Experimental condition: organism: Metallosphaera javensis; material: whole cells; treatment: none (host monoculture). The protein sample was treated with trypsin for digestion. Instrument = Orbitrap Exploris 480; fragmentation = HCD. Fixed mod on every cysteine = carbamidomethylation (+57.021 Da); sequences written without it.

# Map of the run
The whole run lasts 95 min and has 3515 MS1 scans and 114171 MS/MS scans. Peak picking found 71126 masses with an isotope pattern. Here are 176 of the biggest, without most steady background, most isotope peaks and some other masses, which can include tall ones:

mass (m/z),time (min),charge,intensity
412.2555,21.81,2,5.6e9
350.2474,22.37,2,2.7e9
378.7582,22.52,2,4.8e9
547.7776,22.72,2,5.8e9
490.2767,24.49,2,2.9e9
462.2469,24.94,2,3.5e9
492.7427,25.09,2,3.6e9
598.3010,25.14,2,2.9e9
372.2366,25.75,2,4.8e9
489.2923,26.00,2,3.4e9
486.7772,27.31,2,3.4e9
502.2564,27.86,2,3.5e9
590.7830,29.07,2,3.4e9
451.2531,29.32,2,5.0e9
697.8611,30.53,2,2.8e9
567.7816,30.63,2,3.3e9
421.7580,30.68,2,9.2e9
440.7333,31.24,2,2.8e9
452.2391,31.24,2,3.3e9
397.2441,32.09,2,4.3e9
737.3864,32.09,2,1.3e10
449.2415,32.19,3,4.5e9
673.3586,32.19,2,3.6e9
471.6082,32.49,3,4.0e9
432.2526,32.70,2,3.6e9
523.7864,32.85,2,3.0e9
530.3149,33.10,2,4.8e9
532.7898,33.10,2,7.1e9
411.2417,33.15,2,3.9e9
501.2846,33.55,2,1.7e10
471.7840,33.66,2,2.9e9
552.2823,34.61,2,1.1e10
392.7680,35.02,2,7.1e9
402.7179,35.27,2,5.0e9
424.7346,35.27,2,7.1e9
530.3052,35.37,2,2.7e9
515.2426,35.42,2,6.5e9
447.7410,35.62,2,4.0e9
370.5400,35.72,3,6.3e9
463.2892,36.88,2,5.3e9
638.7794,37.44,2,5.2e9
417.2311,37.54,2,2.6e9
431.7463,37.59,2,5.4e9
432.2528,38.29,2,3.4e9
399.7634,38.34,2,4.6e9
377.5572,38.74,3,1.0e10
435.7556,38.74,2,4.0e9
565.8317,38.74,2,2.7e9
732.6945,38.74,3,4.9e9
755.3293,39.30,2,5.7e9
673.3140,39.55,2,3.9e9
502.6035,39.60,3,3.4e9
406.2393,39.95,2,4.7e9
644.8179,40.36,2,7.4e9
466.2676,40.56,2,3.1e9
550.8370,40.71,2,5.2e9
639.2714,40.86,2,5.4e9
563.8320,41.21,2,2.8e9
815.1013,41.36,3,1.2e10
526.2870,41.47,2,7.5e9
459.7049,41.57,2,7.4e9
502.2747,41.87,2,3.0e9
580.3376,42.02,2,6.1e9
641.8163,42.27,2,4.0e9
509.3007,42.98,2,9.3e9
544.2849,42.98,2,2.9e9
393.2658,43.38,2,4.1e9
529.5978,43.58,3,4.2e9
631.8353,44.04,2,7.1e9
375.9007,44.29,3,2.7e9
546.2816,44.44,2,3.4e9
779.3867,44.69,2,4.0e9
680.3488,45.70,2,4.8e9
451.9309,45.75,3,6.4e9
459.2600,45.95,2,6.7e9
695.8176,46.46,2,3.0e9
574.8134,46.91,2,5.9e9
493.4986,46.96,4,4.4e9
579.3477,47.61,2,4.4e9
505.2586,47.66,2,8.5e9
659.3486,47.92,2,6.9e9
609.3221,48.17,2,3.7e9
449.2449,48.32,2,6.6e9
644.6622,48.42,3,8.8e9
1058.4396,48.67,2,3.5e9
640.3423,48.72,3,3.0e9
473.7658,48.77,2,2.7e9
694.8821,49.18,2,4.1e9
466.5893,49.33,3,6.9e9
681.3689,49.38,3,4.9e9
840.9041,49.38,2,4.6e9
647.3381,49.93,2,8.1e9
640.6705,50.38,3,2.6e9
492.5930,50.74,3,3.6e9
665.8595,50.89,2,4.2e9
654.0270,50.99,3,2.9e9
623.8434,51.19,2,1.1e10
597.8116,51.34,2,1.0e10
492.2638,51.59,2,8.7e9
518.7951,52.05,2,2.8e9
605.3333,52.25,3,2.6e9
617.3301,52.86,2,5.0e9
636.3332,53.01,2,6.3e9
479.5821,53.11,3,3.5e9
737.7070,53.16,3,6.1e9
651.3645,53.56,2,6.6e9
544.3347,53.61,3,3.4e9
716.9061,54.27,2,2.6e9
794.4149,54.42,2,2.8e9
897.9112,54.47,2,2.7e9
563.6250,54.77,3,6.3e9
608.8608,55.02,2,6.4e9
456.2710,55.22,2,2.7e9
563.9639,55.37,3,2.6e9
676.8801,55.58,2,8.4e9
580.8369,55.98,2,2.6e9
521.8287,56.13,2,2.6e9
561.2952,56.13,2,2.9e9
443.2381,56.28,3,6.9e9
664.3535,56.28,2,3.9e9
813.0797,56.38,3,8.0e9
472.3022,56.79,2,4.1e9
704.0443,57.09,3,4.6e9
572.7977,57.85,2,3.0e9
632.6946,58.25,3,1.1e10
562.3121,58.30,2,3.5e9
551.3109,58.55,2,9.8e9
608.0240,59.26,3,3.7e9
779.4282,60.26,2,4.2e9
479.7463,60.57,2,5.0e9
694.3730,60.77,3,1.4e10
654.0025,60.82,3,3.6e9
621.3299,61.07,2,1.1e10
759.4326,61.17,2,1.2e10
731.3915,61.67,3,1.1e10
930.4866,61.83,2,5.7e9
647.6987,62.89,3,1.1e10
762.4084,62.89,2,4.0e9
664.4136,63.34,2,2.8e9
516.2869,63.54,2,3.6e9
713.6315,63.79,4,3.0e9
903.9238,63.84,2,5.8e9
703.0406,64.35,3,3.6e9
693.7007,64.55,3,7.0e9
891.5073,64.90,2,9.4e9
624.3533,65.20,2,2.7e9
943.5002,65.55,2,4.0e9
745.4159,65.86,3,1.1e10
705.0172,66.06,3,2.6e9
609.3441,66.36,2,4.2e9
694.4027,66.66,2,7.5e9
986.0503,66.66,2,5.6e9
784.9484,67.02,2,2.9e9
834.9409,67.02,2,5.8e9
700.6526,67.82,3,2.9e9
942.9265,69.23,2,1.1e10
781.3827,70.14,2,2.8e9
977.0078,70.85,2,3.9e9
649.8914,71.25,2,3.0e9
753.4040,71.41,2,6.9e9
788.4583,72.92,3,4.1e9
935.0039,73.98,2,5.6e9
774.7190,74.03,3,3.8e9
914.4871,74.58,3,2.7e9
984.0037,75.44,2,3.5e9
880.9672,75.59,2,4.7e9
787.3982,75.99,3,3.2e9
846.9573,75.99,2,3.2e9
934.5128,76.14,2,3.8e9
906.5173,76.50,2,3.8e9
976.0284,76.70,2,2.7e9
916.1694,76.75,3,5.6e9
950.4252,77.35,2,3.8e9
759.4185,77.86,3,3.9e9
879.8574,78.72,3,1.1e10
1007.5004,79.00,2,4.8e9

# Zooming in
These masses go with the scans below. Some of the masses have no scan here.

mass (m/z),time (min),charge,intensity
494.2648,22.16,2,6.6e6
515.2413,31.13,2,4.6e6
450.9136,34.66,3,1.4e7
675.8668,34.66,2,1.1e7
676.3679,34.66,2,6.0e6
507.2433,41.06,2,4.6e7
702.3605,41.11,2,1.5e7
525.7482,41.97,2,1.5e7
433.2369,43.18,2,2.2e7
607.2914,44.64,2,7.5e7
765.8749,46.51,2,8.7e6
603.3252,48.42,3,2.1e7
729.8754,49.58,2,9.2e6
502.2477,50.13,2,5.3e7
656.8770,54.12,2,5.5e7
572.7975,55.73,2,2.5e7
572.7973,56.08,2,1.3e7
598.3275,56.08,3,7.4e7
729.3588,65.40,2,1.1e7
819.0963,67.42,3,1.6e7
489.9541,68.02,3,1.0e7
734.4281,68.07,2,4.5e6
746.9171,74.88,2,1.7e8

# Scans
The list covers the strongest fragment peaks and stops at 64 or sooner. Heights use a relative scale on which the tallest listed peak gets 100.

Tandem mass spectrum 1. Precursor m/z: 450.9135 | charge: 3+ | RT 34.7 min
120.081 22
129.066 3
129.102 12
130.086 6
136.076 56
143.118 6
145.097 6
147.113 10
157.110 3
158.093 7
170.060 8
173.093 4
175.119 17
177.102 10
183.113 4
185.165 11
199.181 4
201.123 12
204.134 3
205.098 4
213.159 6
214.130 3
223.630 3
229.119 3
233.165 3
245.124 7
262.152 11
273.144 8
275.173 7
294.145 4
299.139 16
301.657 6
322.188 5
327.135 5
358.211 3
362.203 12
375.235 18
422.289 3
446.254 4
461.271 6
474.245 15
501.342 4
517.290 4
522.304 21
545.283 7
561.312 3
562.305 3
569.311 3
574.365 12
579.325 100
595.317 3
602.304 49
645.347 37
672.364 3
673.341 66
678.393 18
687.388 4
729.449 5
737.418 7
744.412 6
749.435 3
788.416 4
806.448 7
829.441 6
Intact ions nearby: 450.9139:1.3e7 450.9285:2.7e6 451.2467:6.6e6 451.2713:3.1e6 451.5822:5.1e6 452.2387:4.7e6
Hits:
1. RGPYAGAVGFISR - 99%
What each peak is: y1 (175.119), y2 (262.152), y3 (375.235), y4 (522.304), y5 (579.325), y6 (678.393), y7 (749.435), y8 (806.448), y11^2 (569.311), b2 (214.130), b4 (474.245), b5 (545.283), b5^2 (273.144), b6 (602.304), b6^2 (301.657), b7 (673.341), b9 (829.441), y1-18 (157.110), y1-17 (158.093), y2-17 (245.124), y3-17 (358.211), y5-18 (561.312), y5-17 (562.305), a4 (446.254), a5 (517.290), a7 (645.347), int. AG (129.066), int. GF-28 (177.102), int. IS-18 (183.113), int. IS (201.123), int. GF (205.098), imm F (120.081), imm Y (136.076)

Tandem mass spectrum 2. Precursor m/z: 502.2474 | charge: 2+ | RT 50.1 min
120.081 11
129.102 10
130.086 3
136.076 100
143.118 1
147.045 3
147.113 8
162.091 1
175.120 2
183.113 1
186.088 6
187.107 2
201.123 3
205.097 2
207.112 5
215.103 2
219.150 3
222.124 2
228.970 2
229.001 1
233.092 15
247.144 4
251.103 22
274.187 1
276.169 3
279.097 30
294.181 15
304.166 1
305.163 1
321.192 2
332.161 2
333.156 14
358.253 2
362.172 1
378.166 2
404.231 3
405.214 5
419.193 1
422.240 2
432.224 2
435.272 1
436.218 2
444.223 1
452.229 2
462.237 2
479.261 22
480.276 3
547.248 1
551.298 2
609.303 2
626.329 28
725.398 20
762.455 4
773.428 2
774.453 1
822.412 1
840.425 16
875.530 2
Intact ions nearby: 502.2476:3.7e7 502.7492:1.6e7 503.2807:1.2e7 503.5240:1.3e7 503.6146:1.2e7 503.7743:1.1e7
Hits:
1. YDVFGQFK - 99%
What each peak is: y1 (147.113), y2 (294.181), y3 (422.240), y4 (479.261), y5 (626.329), y6 (725.398), y7 (840.425), b2 (279.097), b3 (378.166), y1-18 (129.102), y1-17 (130.086), y2-18 (276.169), y3-18 (404.231), y3-17 (405.214), y4-17 (462.237), y5-17 (609.303), y7-18 (822.412), a2 (251.103), int. GQ (186.088), int. DV-28 (187.107), int. FG (205.097), int. DV (215.103), int. VF-28 (219.150), int. VF (247.144), int. VFG (304.166), int. FGQ (333.156), int. DVF (362.172), int. DVFG (419.193), int. VFGQ (432.224), imm F (120.081), imm Y (136.076)

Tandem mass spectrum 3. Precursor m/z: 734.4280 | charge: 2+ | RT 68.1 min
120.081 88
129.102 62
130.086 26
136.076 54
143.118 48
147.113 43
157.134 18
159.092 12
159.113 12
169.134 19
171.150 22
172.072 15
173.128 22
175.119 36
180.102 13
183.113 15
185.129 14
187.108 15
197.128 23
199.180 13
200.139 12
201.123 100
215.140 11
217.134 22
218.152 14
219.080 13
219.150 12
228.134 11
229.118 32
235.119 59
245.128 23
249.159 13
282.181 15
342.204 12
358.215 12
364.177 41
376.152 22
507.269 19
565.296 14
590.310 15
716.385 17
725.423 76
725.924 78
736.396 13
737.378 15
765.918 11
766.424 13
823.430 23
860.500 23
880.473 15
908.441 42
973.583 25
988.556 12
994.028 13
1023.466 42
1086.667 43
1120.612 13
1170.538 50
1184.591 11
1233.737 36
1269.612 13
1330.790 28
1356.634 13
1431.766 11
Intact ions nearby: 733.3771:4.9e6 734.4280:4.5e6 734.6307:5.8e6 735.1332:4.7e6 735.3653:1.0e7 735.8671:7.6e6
Hits:
1. HPFLLTTLWLAR - 99%
What each peak is: y1 (175.119), y7 (860.500), y8 (973.583), y9 (1086.667), y10 (1233.737), y11 (1330.790), b2 (235.119), b3-18 (364.177), precursor-18^2 (725.423), int. PFL (358.215), imm F (120.081), imm W (159.092), precursor-18^2 iso1 (725.924)
Likely co-fragmented peptide: DIM[Oxidation]ALM[Oxidation]QLDLLDVADKEGRPLPYSAK (4+, m/z 734.38): y1 (147.113), y2 (218.152), b2 (229.118), b3 (376.152), y5 (565.296), y9 (988.556), y13 (1431.766)

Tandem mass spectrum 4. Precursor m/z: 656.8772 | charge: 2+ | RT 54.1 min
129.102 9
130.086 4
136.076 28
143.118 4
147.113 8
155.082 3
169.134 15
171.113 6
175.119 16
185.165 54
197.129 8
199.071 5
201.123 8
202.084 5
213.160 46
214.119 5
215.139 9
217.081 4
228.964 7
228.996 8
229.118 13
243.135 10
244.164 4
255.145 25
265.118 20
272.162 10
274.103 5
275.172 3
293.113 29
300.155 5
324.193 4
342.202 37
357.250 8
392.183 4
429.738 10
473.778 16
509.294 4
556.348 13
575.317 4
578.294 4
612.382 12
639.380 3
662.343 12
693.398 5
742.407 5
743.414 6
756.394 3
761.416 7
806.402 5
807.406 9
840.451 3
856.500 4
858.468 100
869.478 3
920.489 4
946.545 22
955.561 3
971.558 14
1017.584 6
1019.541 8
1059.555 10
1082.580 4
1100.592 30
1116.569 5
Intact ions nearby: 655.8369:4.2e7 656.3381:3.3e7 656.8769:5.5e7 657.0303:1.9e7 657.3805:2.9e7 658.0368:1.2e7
Hits:
1. IVELPVSATLDR - 99%
What each peak is: y1 (175.119), y5 (575.317), y6 (662.343), y7 (761.416), y8 (858.468), y8^2 (429.738), y9 (971.558), y10 (1100.592), b2 (213.160), b3 (342.202), y7-18 (743.414), y8-18 (840.451), y10-18 (1082.580), b3-18 (324.193), a2 (185.165), int. PV-28 (169.134), int. PV (197.129), int. VE-28 (201.123), int. TL (215.139), int. VE (229.118), int. EL (243.135)

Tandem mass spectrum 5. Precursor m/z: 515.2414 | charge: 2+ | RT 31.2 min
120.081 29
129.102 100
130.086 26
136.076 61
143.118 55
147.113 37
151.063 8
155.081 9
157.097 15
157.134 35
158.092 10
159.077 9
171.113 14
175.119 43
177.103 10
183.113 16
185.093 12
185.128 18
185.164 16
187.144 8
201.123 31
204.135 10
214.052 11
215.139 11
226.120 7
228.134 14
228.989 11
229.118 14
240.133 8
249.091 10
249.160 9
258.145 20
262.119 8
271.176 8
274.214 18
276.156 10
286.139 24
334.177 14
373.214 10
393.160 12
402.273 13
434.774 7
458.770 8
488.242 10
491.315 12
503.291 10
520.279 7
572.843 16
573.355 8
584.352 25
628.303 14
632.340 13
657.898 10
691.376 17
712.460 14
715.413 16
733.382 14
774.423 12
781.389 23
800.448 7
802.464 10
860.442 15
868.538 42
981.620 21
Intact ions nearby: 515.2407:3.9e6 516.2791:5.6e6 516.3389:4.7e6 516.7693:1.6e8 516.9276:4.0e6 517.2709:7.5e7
Hits:
1. TM[Oxidation]NFMIEK - 99%
What each peak is: y1 (147.113), y2 (276.156), y4 (520.279), y5^2 (334.177), y6 (781.389), b2 (249.091), y1-18 (129.102), y1-17 (130.086), y2-18 (258.145), b2-64 (185.093), imm F (120.081)

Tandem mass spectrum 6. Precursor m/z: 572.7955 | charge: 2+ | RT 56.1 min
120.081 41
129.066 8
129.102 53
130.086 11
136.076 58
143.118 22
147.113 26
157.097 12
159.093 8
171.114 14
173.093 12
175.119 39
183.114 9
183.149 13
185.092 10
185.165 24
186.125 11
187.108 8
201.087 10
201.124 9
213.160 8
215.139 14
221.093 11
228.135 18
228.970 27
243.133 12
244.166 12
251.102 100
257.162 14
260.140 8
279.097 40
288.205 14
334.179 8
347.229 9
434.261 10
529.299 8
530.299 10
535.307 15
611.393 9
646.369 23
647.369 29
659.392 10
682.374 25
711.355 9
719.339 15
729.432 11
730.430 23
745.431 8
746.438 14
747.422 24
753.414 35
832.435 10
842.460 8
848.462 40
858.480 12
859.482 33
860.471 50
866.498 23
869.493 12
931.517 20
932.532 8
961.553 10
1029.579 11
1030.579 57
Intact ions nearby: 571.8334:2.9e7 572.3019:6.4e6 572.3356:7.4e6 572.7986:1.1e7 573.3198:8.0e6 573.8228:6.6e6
Hits:
1. DYLAFTSSLK - 99%
What each peak is: y1 (147.113), y3 (347.229), y4 (434.261), y5 (535.307), y6 (682.374), y7 (753.414), y8 (866.498), b2 (279.097), y1-18 (129.102), y1-17 (130.086), a2 (251.102), imm F (120.081), imm Y (136.076)

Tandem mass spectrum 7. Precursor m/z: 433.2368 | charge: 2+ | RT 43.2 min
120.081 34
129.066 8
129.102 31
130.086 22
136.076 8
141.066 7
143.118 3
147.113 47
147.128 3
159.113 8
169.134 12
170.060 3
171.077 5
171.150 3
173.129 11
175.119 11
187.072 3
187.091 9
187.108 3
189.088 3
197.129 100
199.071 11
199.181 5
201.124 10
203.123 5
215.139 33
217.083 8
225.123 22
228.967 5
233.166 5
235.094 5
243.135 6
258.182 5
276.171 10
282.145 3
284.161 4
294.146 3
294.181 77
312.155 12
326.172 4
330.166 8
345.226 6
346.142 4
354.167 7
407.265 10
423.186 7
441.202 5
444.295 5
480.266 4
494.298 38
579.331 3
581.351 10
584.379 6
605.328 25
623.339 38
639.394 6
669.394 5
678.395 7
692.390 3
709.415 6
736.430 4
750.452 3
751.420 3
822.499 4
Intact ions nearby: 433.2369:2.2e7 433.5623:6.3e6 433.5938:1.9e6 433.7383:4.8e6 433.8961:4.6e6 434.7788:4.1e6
Hits:
1. ELESIFK - 99%
What each peak is: y1 (147.113), y2 (294.181), y3 (407.265), y4 (494.298), y5 (623.339), y6 (736.430), b2 (243.135), y1-18 (129.102), y1-17 (130.086), y2-18 (276.171), y5-18 (605.328), b2-18 (225.123), b3-18 (354.167), b4-18 (441.202), a2 (215.139), int. SI-28 (173.129), int. ES-28 (189.088), int. ES-18 (199.071), int. SI (201.124), int. ES (217.083), int. LES-18 (312.155), int. LES (330.166), imm F (120.081)

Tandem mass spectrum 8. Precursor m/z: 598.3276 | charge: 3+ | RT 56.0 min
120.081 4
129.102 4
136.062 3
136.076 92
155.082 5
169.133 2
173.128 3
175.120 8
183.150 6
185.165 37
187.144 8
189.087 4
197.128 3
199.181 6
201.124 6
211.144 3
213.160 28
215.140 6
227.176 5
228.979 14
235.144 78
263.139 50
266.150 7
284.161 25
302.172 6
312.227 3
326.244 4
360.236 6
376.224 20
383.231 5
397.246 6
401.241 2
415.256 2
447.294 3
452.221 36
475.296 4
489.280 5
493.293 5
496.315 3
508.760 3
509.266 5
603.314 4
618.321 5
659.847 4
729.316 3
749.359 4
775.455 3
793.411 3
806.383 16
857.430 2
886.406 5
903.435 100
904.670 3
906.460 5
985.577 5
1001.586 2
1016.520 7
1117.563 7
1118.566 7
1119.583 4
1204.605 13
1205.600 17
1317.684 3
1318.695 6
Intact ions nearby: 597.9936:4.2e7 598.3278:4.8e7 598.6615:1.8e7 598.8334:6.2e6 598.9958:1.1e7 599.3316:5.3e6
Hits:
1. YVLVISTLPGMEEGKR as its M+1 isotope - 99%
What each peak is: y1 (175.120), y3 (360.236), y4 (489.280), y5 (618.321), y6 (749.359), y7 (806.383), y8 (903.435), y8^2 (452.221), y9 (1016.520), y9^2 (508.760), y10 (1117.563), y11 (1204.605), y12 (1317.684), b2 (263.139), b3 (376.224), b4 (475.296), y8-17 (886.406), a2 (235.144), a4 (447.294), int. PG (155.082), int. IS-28 (173.128), int. LP-28 (183.150), int. VL-28 (185.165), int. TL-28 (187.144), int. ST (189.087), int. TL-18 (197.128), int. IS (201.124), int. LP (211.144), int. VL (213.160), int. TL (215.140), int. IST-18 (284.161), int. IST (302.172), int. VLV (312.227), int. LVI (326.244), int. VIST (401.241), int. ISTL (415.256), imm Y (136.076), y9^2 iso1 (509.266), y10 iso1 (1118.566), y11 iso1 (1205.600), y12 iso1 (1318.695)

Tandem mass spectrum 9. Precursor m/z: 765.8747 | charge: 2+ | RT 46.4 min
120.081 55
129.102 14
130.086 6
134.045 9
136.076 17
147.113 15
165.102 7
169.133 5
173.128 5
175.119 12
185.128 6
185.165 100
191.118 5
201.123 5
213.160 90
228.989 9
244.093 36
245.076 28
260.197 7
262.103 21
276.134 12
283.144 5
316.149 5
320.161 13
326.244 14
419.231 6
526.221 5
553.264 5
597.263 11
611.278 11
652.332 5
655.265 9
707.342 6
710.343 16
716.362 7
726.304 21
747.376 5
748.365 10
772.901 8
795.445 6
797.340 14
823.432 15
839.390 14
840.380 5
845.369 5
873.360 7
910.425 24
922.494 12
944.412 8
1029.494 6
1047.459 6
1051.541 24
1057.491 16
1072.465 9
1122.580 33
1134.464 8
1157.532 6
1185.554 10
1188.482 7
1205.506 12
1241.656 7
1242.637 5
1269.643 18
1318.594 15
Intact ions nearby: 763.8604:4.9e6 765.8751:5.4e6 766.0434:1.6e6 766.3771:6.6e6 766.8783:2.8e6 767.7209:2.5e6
Hits:
1. IVIASSDHVEAFQD - 99%
What each peak is: y1 (134.045), y2 (262.103), y7 (845.369), y10 (1134.464), y11 (1205.506), y12 (1318.594), b2 (213.160), b3 (326.244), b8 (823.432), b9 (922.494), b10 (1051.541), b11 (1122.580), b12 (1269.643), y2-18 (244.093), y2-17 (245.076), y11-17 (1188.482), a2 (185.165), a12 (1241.656), int. IA (185.128), int. FQ (276.134), imm F (120.081)

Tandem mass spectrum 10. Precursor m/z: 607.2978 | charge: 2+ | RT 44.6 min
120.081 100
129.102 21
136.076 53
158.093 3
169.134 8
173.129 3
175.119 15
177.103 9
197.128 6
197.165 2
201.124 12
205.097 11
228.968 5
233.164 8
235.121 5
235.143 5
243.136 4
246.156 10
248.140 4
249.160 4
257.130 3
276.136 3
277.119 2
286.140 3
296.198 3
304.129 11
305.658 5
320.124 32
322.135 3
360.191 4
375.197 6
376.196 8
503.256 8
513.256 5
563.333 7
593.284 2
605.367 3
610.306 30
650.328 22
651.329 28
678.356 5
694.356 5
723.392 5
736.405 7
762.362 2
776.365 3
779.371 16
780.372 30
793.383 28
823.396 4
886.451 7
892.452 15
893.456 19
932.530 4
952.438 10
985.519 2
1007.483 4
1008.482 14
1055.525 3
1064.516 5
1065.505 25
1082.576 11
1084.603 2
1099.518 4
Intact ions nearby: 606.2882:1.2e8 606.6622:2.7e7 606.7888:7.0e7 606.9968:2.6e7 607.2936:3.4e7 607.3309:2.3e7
Hits:
1. IFEELNYER as its M+1 isotope - 80%
What each peak is: y1 (175.119), y5 (694.356), y6 (823.396), y7 (952.438), y1-17 (158.093), a2 (233.164), imm F (120.081), imm Y (136.076)

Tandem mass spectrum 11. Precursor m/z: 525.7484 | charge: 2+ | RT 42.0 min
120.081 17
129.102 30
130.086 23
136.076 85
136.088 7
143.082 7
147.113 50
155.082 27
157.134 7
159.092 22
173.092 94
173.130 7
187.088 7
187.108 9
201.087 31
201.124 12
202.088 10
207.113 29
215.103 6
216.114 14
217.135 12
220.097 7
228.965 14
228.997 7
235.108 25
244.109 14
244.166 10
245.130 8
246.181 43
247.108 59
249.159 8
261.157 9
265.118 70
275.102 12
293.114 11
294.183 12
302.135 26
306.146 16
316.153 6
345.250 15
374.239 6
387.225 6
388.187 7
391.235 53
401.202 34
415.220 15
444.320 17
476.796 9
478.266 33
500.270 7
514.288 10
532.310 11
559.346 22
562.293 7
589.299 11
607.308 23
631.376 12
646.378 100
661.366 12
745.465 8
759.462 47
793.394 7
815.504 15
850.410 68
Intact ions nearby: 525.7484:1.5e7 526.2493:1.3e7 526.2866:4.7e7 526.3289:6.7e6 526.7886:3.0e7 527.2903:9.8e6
Hits:
1. AEGWESPFK - 99%
What each peak is: y1 (147.113), y2 (294.183), y3 (391.235), y4 (478.266), y5 (607.308), y6 (793.394), y7 (850.410), b2 (201.087), y1-18 (129.102), y1-17 (130.086), y5-18 (589.299), a2 (173.092), imm F (120.081), imm W (159.092)
Likely co-fragmented peptide: AYALVSALGGK (2+, m/z 525.30): b2 (235.108), y3 (261.157), b3 (306.146), y4 (374.239), y6 (532.310), y7 (631.376), y9 (815.504)

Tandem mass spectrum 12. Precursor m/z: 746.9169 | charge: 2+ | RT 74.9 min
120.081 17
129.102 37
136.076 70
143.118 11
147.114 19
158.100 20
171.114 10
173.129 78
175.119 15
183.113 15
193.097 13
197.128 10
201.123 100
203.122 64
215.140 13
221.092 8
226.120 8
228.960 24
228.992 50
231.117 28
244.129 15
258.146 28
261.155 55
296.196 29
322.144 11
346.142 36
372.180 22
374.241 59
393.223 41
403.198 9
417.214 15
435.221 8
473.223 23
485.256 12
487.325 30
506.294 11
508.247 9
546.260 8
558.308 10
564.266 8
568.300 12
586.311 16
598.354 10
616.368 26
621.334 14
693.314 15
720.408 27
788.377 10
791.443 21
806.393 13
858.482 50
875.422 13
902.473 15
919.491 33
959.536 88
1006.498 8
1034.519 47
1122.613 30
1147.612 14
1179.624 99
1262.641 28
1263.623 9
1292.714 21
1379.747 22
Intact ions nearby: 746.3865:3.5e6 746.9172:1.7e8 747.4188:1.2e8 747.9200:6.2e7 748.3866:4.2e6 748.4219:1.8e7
Hits:
1. LSLGYTLEEILNK - 99%
What each peak is: y1 (147.114), y2 (261.155), y3 (374.241), y4 (487.325), y5 (616.368), y7 (858.482), y8 (959.536), y9 (1122.613), y10 (1179.624), y11 (1292.714), y12 (1379.747), b2 (201.123), b9 (1006.498), y1-18 (129.102), y2-17 (244.129), y5-18 (598.354), b2-18 (183.113), b3-18 (296.196), a2 (173.129), int. LG-28 (143.118), int. LG (171.114), int. GY-28 (193.097), int. TL-18 (197.128), int. TL (215.140), int. GY (221.092), int. SLG (258.146), int. LEE (372.180), int. LGYT (435.221), int. TLEE (473.223), imm Y (136.076)

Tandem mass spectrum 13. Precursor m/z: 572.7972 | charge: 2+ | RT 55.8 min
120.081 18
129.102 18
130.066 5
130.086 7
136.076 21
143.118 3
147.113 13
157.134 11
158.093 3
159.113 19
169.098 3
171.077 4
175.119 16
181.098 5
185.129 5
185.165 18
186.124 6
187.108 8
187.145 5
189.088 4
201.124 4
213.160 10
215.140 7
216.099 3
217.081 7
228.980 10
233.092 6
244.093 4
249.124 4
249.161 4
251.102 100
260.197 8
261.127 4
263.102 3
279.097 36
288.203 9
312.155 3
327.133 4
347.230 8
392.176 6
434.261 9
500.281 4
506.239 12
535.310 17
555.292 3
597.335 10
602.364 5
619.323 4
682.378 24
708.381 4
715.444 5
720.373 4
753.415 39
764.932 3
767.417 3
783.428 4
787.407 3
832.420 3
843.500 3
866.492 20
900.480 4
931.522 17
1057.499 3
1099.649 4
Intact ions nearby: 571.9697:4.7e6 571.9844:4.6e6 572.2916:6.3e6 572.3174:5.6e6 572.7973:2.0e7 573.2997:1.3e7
The same precursor as scan 6 and at about the same time. The peaks in common include scan 6's b2, y1, y3, y4, y5, y6, y7 and y8.
Hits:
1. DYLAFTSSLK - 99%
What each peak is: y1 (147.113), y2 (260.197), y3 (347.230), y4 (434.261), y5 (535.310), y6 (682.378), y7 (753.415), y8 (866.492), b2 (279.097), y1-18 (129.102), y1-17 (130.086), a2 (251.102), int. LA-28 (157.134), int. TS-18 (171.077), int. LA (185.129), int. TS (189.088), int. SL (201.124), int. FT (249.124), imm F (120.081), imm Y (136.076)

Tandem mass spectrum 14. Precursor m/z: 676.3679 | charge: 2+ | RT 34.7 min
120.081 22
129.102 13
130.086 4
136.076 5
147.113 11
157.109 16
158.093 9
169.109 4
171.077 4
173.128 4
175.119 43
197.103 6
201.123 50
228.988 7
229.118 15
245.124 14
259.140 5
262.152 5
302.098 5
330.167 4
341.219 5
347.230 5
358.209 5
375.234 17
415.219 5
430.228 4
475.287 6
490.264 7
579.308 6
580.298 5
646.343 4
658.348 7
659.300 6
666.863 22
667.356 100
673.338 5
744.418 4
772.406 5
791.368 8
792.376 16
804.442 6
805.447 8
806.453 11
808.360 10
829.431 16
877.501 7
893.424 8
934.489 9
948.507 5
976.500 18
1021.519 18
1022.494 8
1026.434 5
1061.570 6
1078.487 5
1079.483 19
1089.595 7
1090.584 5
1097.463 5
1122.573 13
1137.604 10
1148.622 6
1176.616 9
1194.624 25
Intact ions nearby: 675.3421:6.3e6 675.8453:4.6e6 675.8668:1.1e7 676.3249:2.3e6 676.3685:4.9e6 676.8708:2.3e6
Hits:
1. RGPYAGAVGFISR as its M+1 isotope - 99%
What each peak is: y1 (175.119), y2 (262.152), y3 (375.234), y8 (806.453), y11 (1137.604), y12 (1194.624), b7 (673.338), b8 (772.406), b9 (829.431), b9^2 (415.219), b10 (976.500), b12 (1176.616), y1-18 (157.109), y1-17 (158.093), y2-17 (245.124), y3-17 (358.209), b2-17 (197.103), b12-17^2 (580.298), a8 (744.418), a10 (948.507), a12 (1148.622), precursor-18^2 (666.863), precursor-17^2 (667.356), int. IS-28 (173.128), int. IS (201.123), imm F (120.081), imm Y (136.076)

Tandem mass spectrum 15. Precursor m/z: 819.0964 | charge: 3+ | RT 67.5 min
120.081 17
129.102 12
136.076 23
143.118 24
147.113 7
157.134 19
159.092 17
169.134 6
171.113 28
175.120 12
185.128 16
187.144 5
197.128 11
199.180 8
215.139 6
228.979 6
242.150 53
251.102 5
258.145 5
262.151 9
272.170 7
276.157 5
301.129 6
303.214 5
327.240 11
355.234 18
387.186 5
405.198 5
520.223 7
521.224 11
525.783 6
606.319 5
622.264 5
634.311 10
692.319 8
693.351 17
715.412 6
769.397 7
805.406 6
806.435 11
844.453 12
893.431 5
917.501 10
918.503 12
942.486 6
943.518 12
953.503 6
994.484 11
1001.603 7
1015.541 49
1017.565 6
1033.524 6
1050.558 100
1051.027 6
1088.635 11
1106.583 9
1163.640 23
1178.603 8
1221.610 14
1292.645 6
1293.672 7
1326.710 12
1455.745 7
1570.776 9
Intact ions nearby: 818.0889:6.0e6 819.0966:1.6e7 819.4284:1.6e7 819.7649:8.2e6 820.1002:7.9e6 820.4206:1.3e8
Hits:
1. GLAIITTSQDEYLPFLSSSEKR - 99%
What each peak is: y1 (175.120), y2 (303.214), y5 (606.319), y6 (693.351), y7 (806.435), y8 (953.503), y9 (1050.558), y9^2 (525.783), y10 (1163.640), y11 (1326.710), y12 (1455.745), y13 (1570.776), y15^2 (893.431), y17^2 (994.484), y18^2 (1051.027), b2 (171.113), b3 (242.150), b4 (355.234), b12 (1292.645), y9-17 (1033.524), a2 (143.118), a4 (327.240), int. LA-28 (157.134), int. LA (185.128), int. IT-28 (187.144), int. IT-18 (197.128), int. IT (215.139), int. EK (258.145), int. DEYL (521.224), imm F (120.081), imm Y (136.076)

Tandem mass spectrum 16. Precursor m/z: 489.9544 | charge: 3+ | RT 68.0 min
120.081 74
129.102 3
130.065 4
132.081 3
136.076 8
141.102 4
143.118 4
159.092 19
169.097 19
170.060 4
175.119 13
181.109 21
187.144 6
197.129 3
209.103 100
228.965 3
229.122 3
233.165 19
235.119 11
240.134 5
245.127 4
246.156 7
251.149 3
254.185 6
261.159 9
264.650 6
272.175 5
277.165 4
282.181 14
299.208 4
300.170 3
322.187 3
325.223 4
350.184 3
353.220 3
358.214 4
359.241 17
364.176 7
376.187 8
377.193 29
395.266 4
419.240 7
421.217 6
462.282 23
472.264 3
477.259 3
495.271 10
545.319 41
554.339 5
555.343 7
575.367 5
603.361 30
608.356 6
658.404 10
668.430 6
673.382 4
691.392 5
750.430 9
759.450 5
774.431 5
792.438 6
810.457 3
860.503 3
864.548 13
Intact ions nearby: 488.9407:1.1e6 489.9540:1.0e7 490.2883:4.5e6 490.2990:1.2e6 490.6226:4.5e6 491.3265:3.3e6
The same neutral mass as scan 3, at another charge and at about the same time. The peaks in common include scan 3's b2, y1 and y7.
Hits:
1. HPFLLTTLWLAR - 99%
What each peak is: y1 (175.119), y2 (246.156), y3 (359.241), y4 (545.319), y5 (658.404), y6 (759.450), y7 (860.503), b2 (235.119), b4 (495.271), b5 (608.356), b7 (810.457), y4-17^2 (264.650), b3-18 (364.176), b4-18 (477.259), b6-18 (691.392), b7-18 (792.438), int. PFL (358.214), imm F (120.081), imm W (159.092)

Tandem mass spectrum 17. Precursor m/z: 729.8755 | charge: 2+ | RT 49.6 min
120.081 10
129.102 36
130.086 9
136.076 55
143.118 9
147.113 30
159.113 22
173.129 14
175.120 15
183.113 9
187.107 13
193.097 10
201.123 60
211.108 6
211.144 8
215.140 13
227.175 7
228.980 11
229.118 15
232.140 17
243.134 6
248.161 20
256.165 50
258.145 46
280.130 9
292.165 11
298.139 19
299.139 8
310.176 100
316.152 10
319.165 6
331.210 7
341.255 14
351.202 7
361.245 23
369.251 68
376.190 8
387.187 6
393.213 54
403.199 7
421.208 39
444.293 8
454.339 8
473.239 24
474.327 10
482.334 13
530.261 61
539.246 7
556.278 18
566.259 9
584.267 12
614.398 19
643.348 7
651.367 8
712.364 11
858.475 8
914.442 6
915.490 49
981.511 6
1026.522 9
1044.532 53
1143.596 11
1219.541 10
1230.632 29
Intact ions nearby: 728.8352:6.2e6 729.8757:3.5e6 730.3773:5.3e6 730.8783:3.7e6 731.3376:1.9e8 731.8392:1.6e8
Hits:
1. EVSVEGQ[Deamidated]DGLLVGR - 98%
What each peak is: y1 (175.120), y2 (232.140), y3 (331.210), y4 (444.293), y6 (614.398), y8 (858.475), y9 (915.490), y10 (1044.532), y11 (1143.596), y12 (1230.632), b2 (229.118), b3 (316.152), y10-18 (1026.522), b2-18 (211.108), b3-18 (298.139), a2 (201.123)

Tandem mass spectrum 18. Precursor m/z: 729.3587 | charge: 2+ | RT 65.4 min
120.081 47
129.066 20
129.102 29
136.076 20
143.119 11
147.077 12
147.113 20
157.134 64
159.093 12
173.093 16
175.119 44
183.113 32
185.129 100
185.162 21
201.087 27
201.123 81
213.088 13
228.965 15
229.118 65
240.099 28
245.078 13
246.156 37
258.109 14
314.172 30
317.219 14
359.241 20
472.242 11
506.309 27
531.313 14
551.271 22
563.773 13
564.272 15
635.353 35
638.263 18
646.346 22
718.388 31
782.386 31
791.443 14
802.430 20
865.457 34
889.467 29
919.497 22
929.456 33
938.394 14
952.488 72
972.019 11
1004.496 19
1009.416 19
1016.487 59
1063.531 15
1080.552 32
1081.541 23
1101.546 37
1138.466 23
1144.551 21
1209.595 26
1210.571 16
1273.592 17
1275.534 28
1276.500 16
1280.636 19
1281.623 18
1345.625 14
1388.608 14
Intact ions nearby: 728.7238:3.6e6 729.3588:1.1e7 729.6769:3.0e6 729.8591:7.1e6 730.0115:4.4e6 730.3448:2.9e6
Hits:
1. IAEQSFMEFISR - 99%
What each peak is: y1 (175.119), y6 (782.386), y7 (929.456), y8 (1016.487), y9 (1144.551), y10 (1273.592), b2 (185.129), b3 (314.172), y9-18^2 (563.773), a2 (157.134), imm F (120.081), y9-18^2 iso1 (564.272)

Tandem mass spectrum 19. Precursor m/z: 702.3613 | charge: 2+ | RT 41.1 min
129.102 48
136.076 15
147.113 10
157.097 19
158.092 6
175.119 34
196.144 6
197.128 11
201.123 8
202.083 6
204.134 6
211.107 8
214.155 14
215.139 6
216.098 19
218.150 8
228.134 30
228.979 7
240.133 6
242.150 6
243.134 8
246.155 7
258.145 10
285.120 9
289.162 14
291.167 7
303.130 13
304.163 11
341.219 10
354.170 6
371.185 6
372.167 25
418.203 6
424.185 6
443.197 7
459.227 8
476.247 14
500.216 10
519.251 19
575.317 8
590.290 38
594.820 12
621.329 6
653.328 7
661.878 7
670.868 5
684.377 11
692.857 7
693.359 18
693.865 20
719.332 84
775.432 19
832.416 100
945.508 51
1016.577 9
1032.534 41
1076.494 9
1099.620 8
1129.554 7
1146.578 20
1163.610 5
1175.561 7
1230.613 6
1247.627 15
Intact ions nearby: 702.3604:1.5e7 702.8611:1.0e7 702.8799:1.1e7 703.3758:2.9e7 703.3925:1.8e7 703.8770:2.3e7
Hits:
1. GVTNSLIEATENR - 99%
What each peak is: y1 (175.119), y2 (289.162), y3 (418.203), y4 (519.251), y5 (590.290), y6 (719.332), y7 (832.416), y8 (945.508), y9 (1032.534), y10 (1146.578), y11 (1247.627), b2 (157.097), b3 (258.145), y1-17 (158.092), y10-17 (1129.554), b3-18 (240.133), a2 (129.102), precursor-18^2 (693.359), int. VT (201.123), int. NS (202.083), int. IE-28 (215.139), int. TN (216.098), int. IE (243.134), int. TNS-18 (285.120), int. TNS (303.130), precursor-18^2 iso1 (693.865)

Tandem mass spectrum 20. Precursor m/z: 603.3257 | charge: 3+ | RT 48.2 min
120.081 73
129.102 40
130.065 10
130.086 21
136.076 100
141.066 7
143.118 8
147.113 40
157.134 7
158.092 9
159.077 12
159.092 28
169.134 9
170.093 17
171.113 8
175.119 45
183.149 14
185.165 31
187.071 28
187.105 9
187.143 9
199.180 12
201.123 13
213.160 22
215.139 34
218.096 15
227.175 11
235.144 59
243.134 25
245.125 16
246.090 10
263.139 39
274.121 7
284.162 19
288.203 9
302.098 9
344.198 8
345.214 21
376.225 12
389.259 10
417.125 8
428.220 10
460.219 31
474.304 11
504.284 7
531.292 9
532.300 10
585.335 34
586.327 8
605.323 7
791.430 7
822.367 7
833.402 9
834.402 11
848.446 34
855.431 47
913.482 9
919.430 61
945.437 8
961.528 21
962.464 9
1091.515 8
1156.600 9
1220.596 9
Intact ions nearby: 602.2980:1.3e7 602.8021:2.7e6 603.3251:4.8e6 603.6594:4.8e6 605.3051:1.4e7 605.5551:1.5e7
Hits:
1. YVLVISTLPGM[Oxidation]EEGKR - 90%
What each peak is: y1 (175.119), y8 (919.430), y8^2 (460.219), y11 (1220.596), b2 (263.139), b3 (376.225), y1-17 (158.092), y8-64 (855.431), y8-64^2 (428.220), y11-64 (1156.600), a2 (235.144), imm Y (136.076)

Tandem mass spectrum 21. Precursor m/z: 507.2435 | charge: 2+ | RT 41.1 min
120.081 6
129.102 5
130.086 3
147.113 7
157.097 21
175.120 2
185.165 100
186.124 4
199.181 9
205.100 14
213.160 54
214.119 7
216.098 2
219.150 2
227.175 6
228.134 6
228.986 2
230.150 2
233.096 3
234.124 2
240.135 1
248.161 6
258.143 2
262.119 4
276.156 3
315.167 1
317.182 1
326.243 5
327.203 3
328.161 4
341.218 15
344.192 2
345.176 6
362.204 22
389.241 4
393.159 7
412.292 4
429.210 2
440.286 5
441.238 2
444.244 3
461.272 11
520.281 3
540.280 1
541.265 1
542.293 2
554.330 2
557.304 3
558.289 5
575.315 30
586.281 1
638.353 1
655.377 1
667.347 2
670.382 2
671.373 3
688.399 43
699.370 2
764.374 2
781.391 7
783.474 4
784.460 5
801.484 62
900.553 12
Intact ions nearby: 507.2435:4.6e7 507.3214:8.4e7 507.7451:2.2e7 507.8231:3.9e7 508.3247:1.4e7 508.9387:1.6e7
Against scan 5, the neutral mass is about 16.00 Da lighter. Recurring here: that scan's y1, y2, y4 and y6. Shifted by that mass: scan 5's b2 to 233.096.
Hits:
1. TMNFMIEK - 90%
What each peak is: y1 (147.113), y2 (276.156), y3 (389.241), y4 (520.281), y5 (667.347), y6 (781.391), b2 (233.096), y1-18 (129.102), y1-17 (130.086), y2-18 (258.143), a2 (205.100), imm F (120.081)

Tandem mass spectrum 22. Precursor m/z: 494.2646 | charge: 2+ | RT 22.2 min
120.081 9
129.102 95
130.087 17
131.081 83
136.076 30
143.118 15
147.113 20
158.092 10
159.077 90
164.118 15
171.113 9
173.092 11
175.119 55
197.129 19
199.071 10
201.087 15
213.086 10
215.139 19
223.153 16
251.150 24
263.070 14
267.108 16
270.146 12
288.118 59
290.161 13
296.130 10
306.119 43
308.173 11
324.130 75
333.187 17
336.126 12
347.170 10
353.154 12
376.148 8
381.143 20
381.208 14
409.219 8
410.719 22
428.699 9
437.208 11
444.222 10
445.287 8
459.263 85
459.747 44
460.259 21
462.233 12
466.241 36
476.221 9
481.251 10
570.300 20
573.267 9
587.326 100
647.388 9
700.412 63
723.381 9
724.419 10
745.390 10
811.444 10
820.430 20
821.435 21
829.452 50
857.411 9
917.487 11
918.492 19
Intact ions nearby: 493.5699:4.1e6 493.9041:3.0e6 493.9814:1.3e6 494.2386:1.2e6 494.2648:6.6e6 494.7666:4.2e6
Hits:
1. SAEIQGNIR - 99%
What each peak is: y1 (175.119), y4 (459.263), y5 (587.326), y6 (700.412), y7 (829.452), b2 (159.077), b3 (288.118), y1-17 (158.092), y5-17 (570.300), y7-18 (811.444), a2 (131.081)

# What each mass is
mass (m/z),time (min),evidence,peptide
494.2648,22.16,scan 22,SAEIQGNIR
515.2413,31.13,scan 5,TM[Oxidation]NFMIEK
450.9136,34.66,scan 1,RGPYAGAVGFISR
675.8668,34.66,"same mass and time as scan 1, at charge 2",RGPYAGAVGFISR
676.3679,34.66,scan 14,RGPYAGAVGFISR as its M+1 isotope
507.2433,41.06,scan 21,TMNFMIEK
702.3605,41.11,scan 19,GVTNSLIEATENR
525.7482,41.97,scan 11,AEGWESPFK
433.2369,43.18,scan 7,ELESIFK
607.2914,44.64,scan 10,IFEELNYER as its M+1 isotope (uncertain)
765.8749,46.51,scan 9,IVIASSDHVEAFQD
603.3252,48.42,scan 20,YVLVISTLPGM[Oxidation]EEGKR
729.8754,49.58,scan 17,EVSVEGQ[Deamidated]DGLLVGR
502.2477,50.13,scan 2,YDVFGQFK
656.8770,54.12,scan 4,IVELPVSATLDR
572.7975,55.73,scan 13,DYLAFTSSLK
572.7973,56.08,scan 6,DYLAFTSSLK
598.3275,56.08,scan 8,YVLVISTLPGMEEGKR as its M+1 isotope
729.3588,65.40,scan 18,IAEQSFMEFISR
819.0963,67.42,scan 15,GLAIITTSQDEYLPFLSSSEKR
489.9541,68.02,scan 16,HPFLLTTLWLAR
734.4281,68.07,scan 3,HPFLLTTLWLAR
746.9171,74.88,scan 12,LSLGYTLEEILNK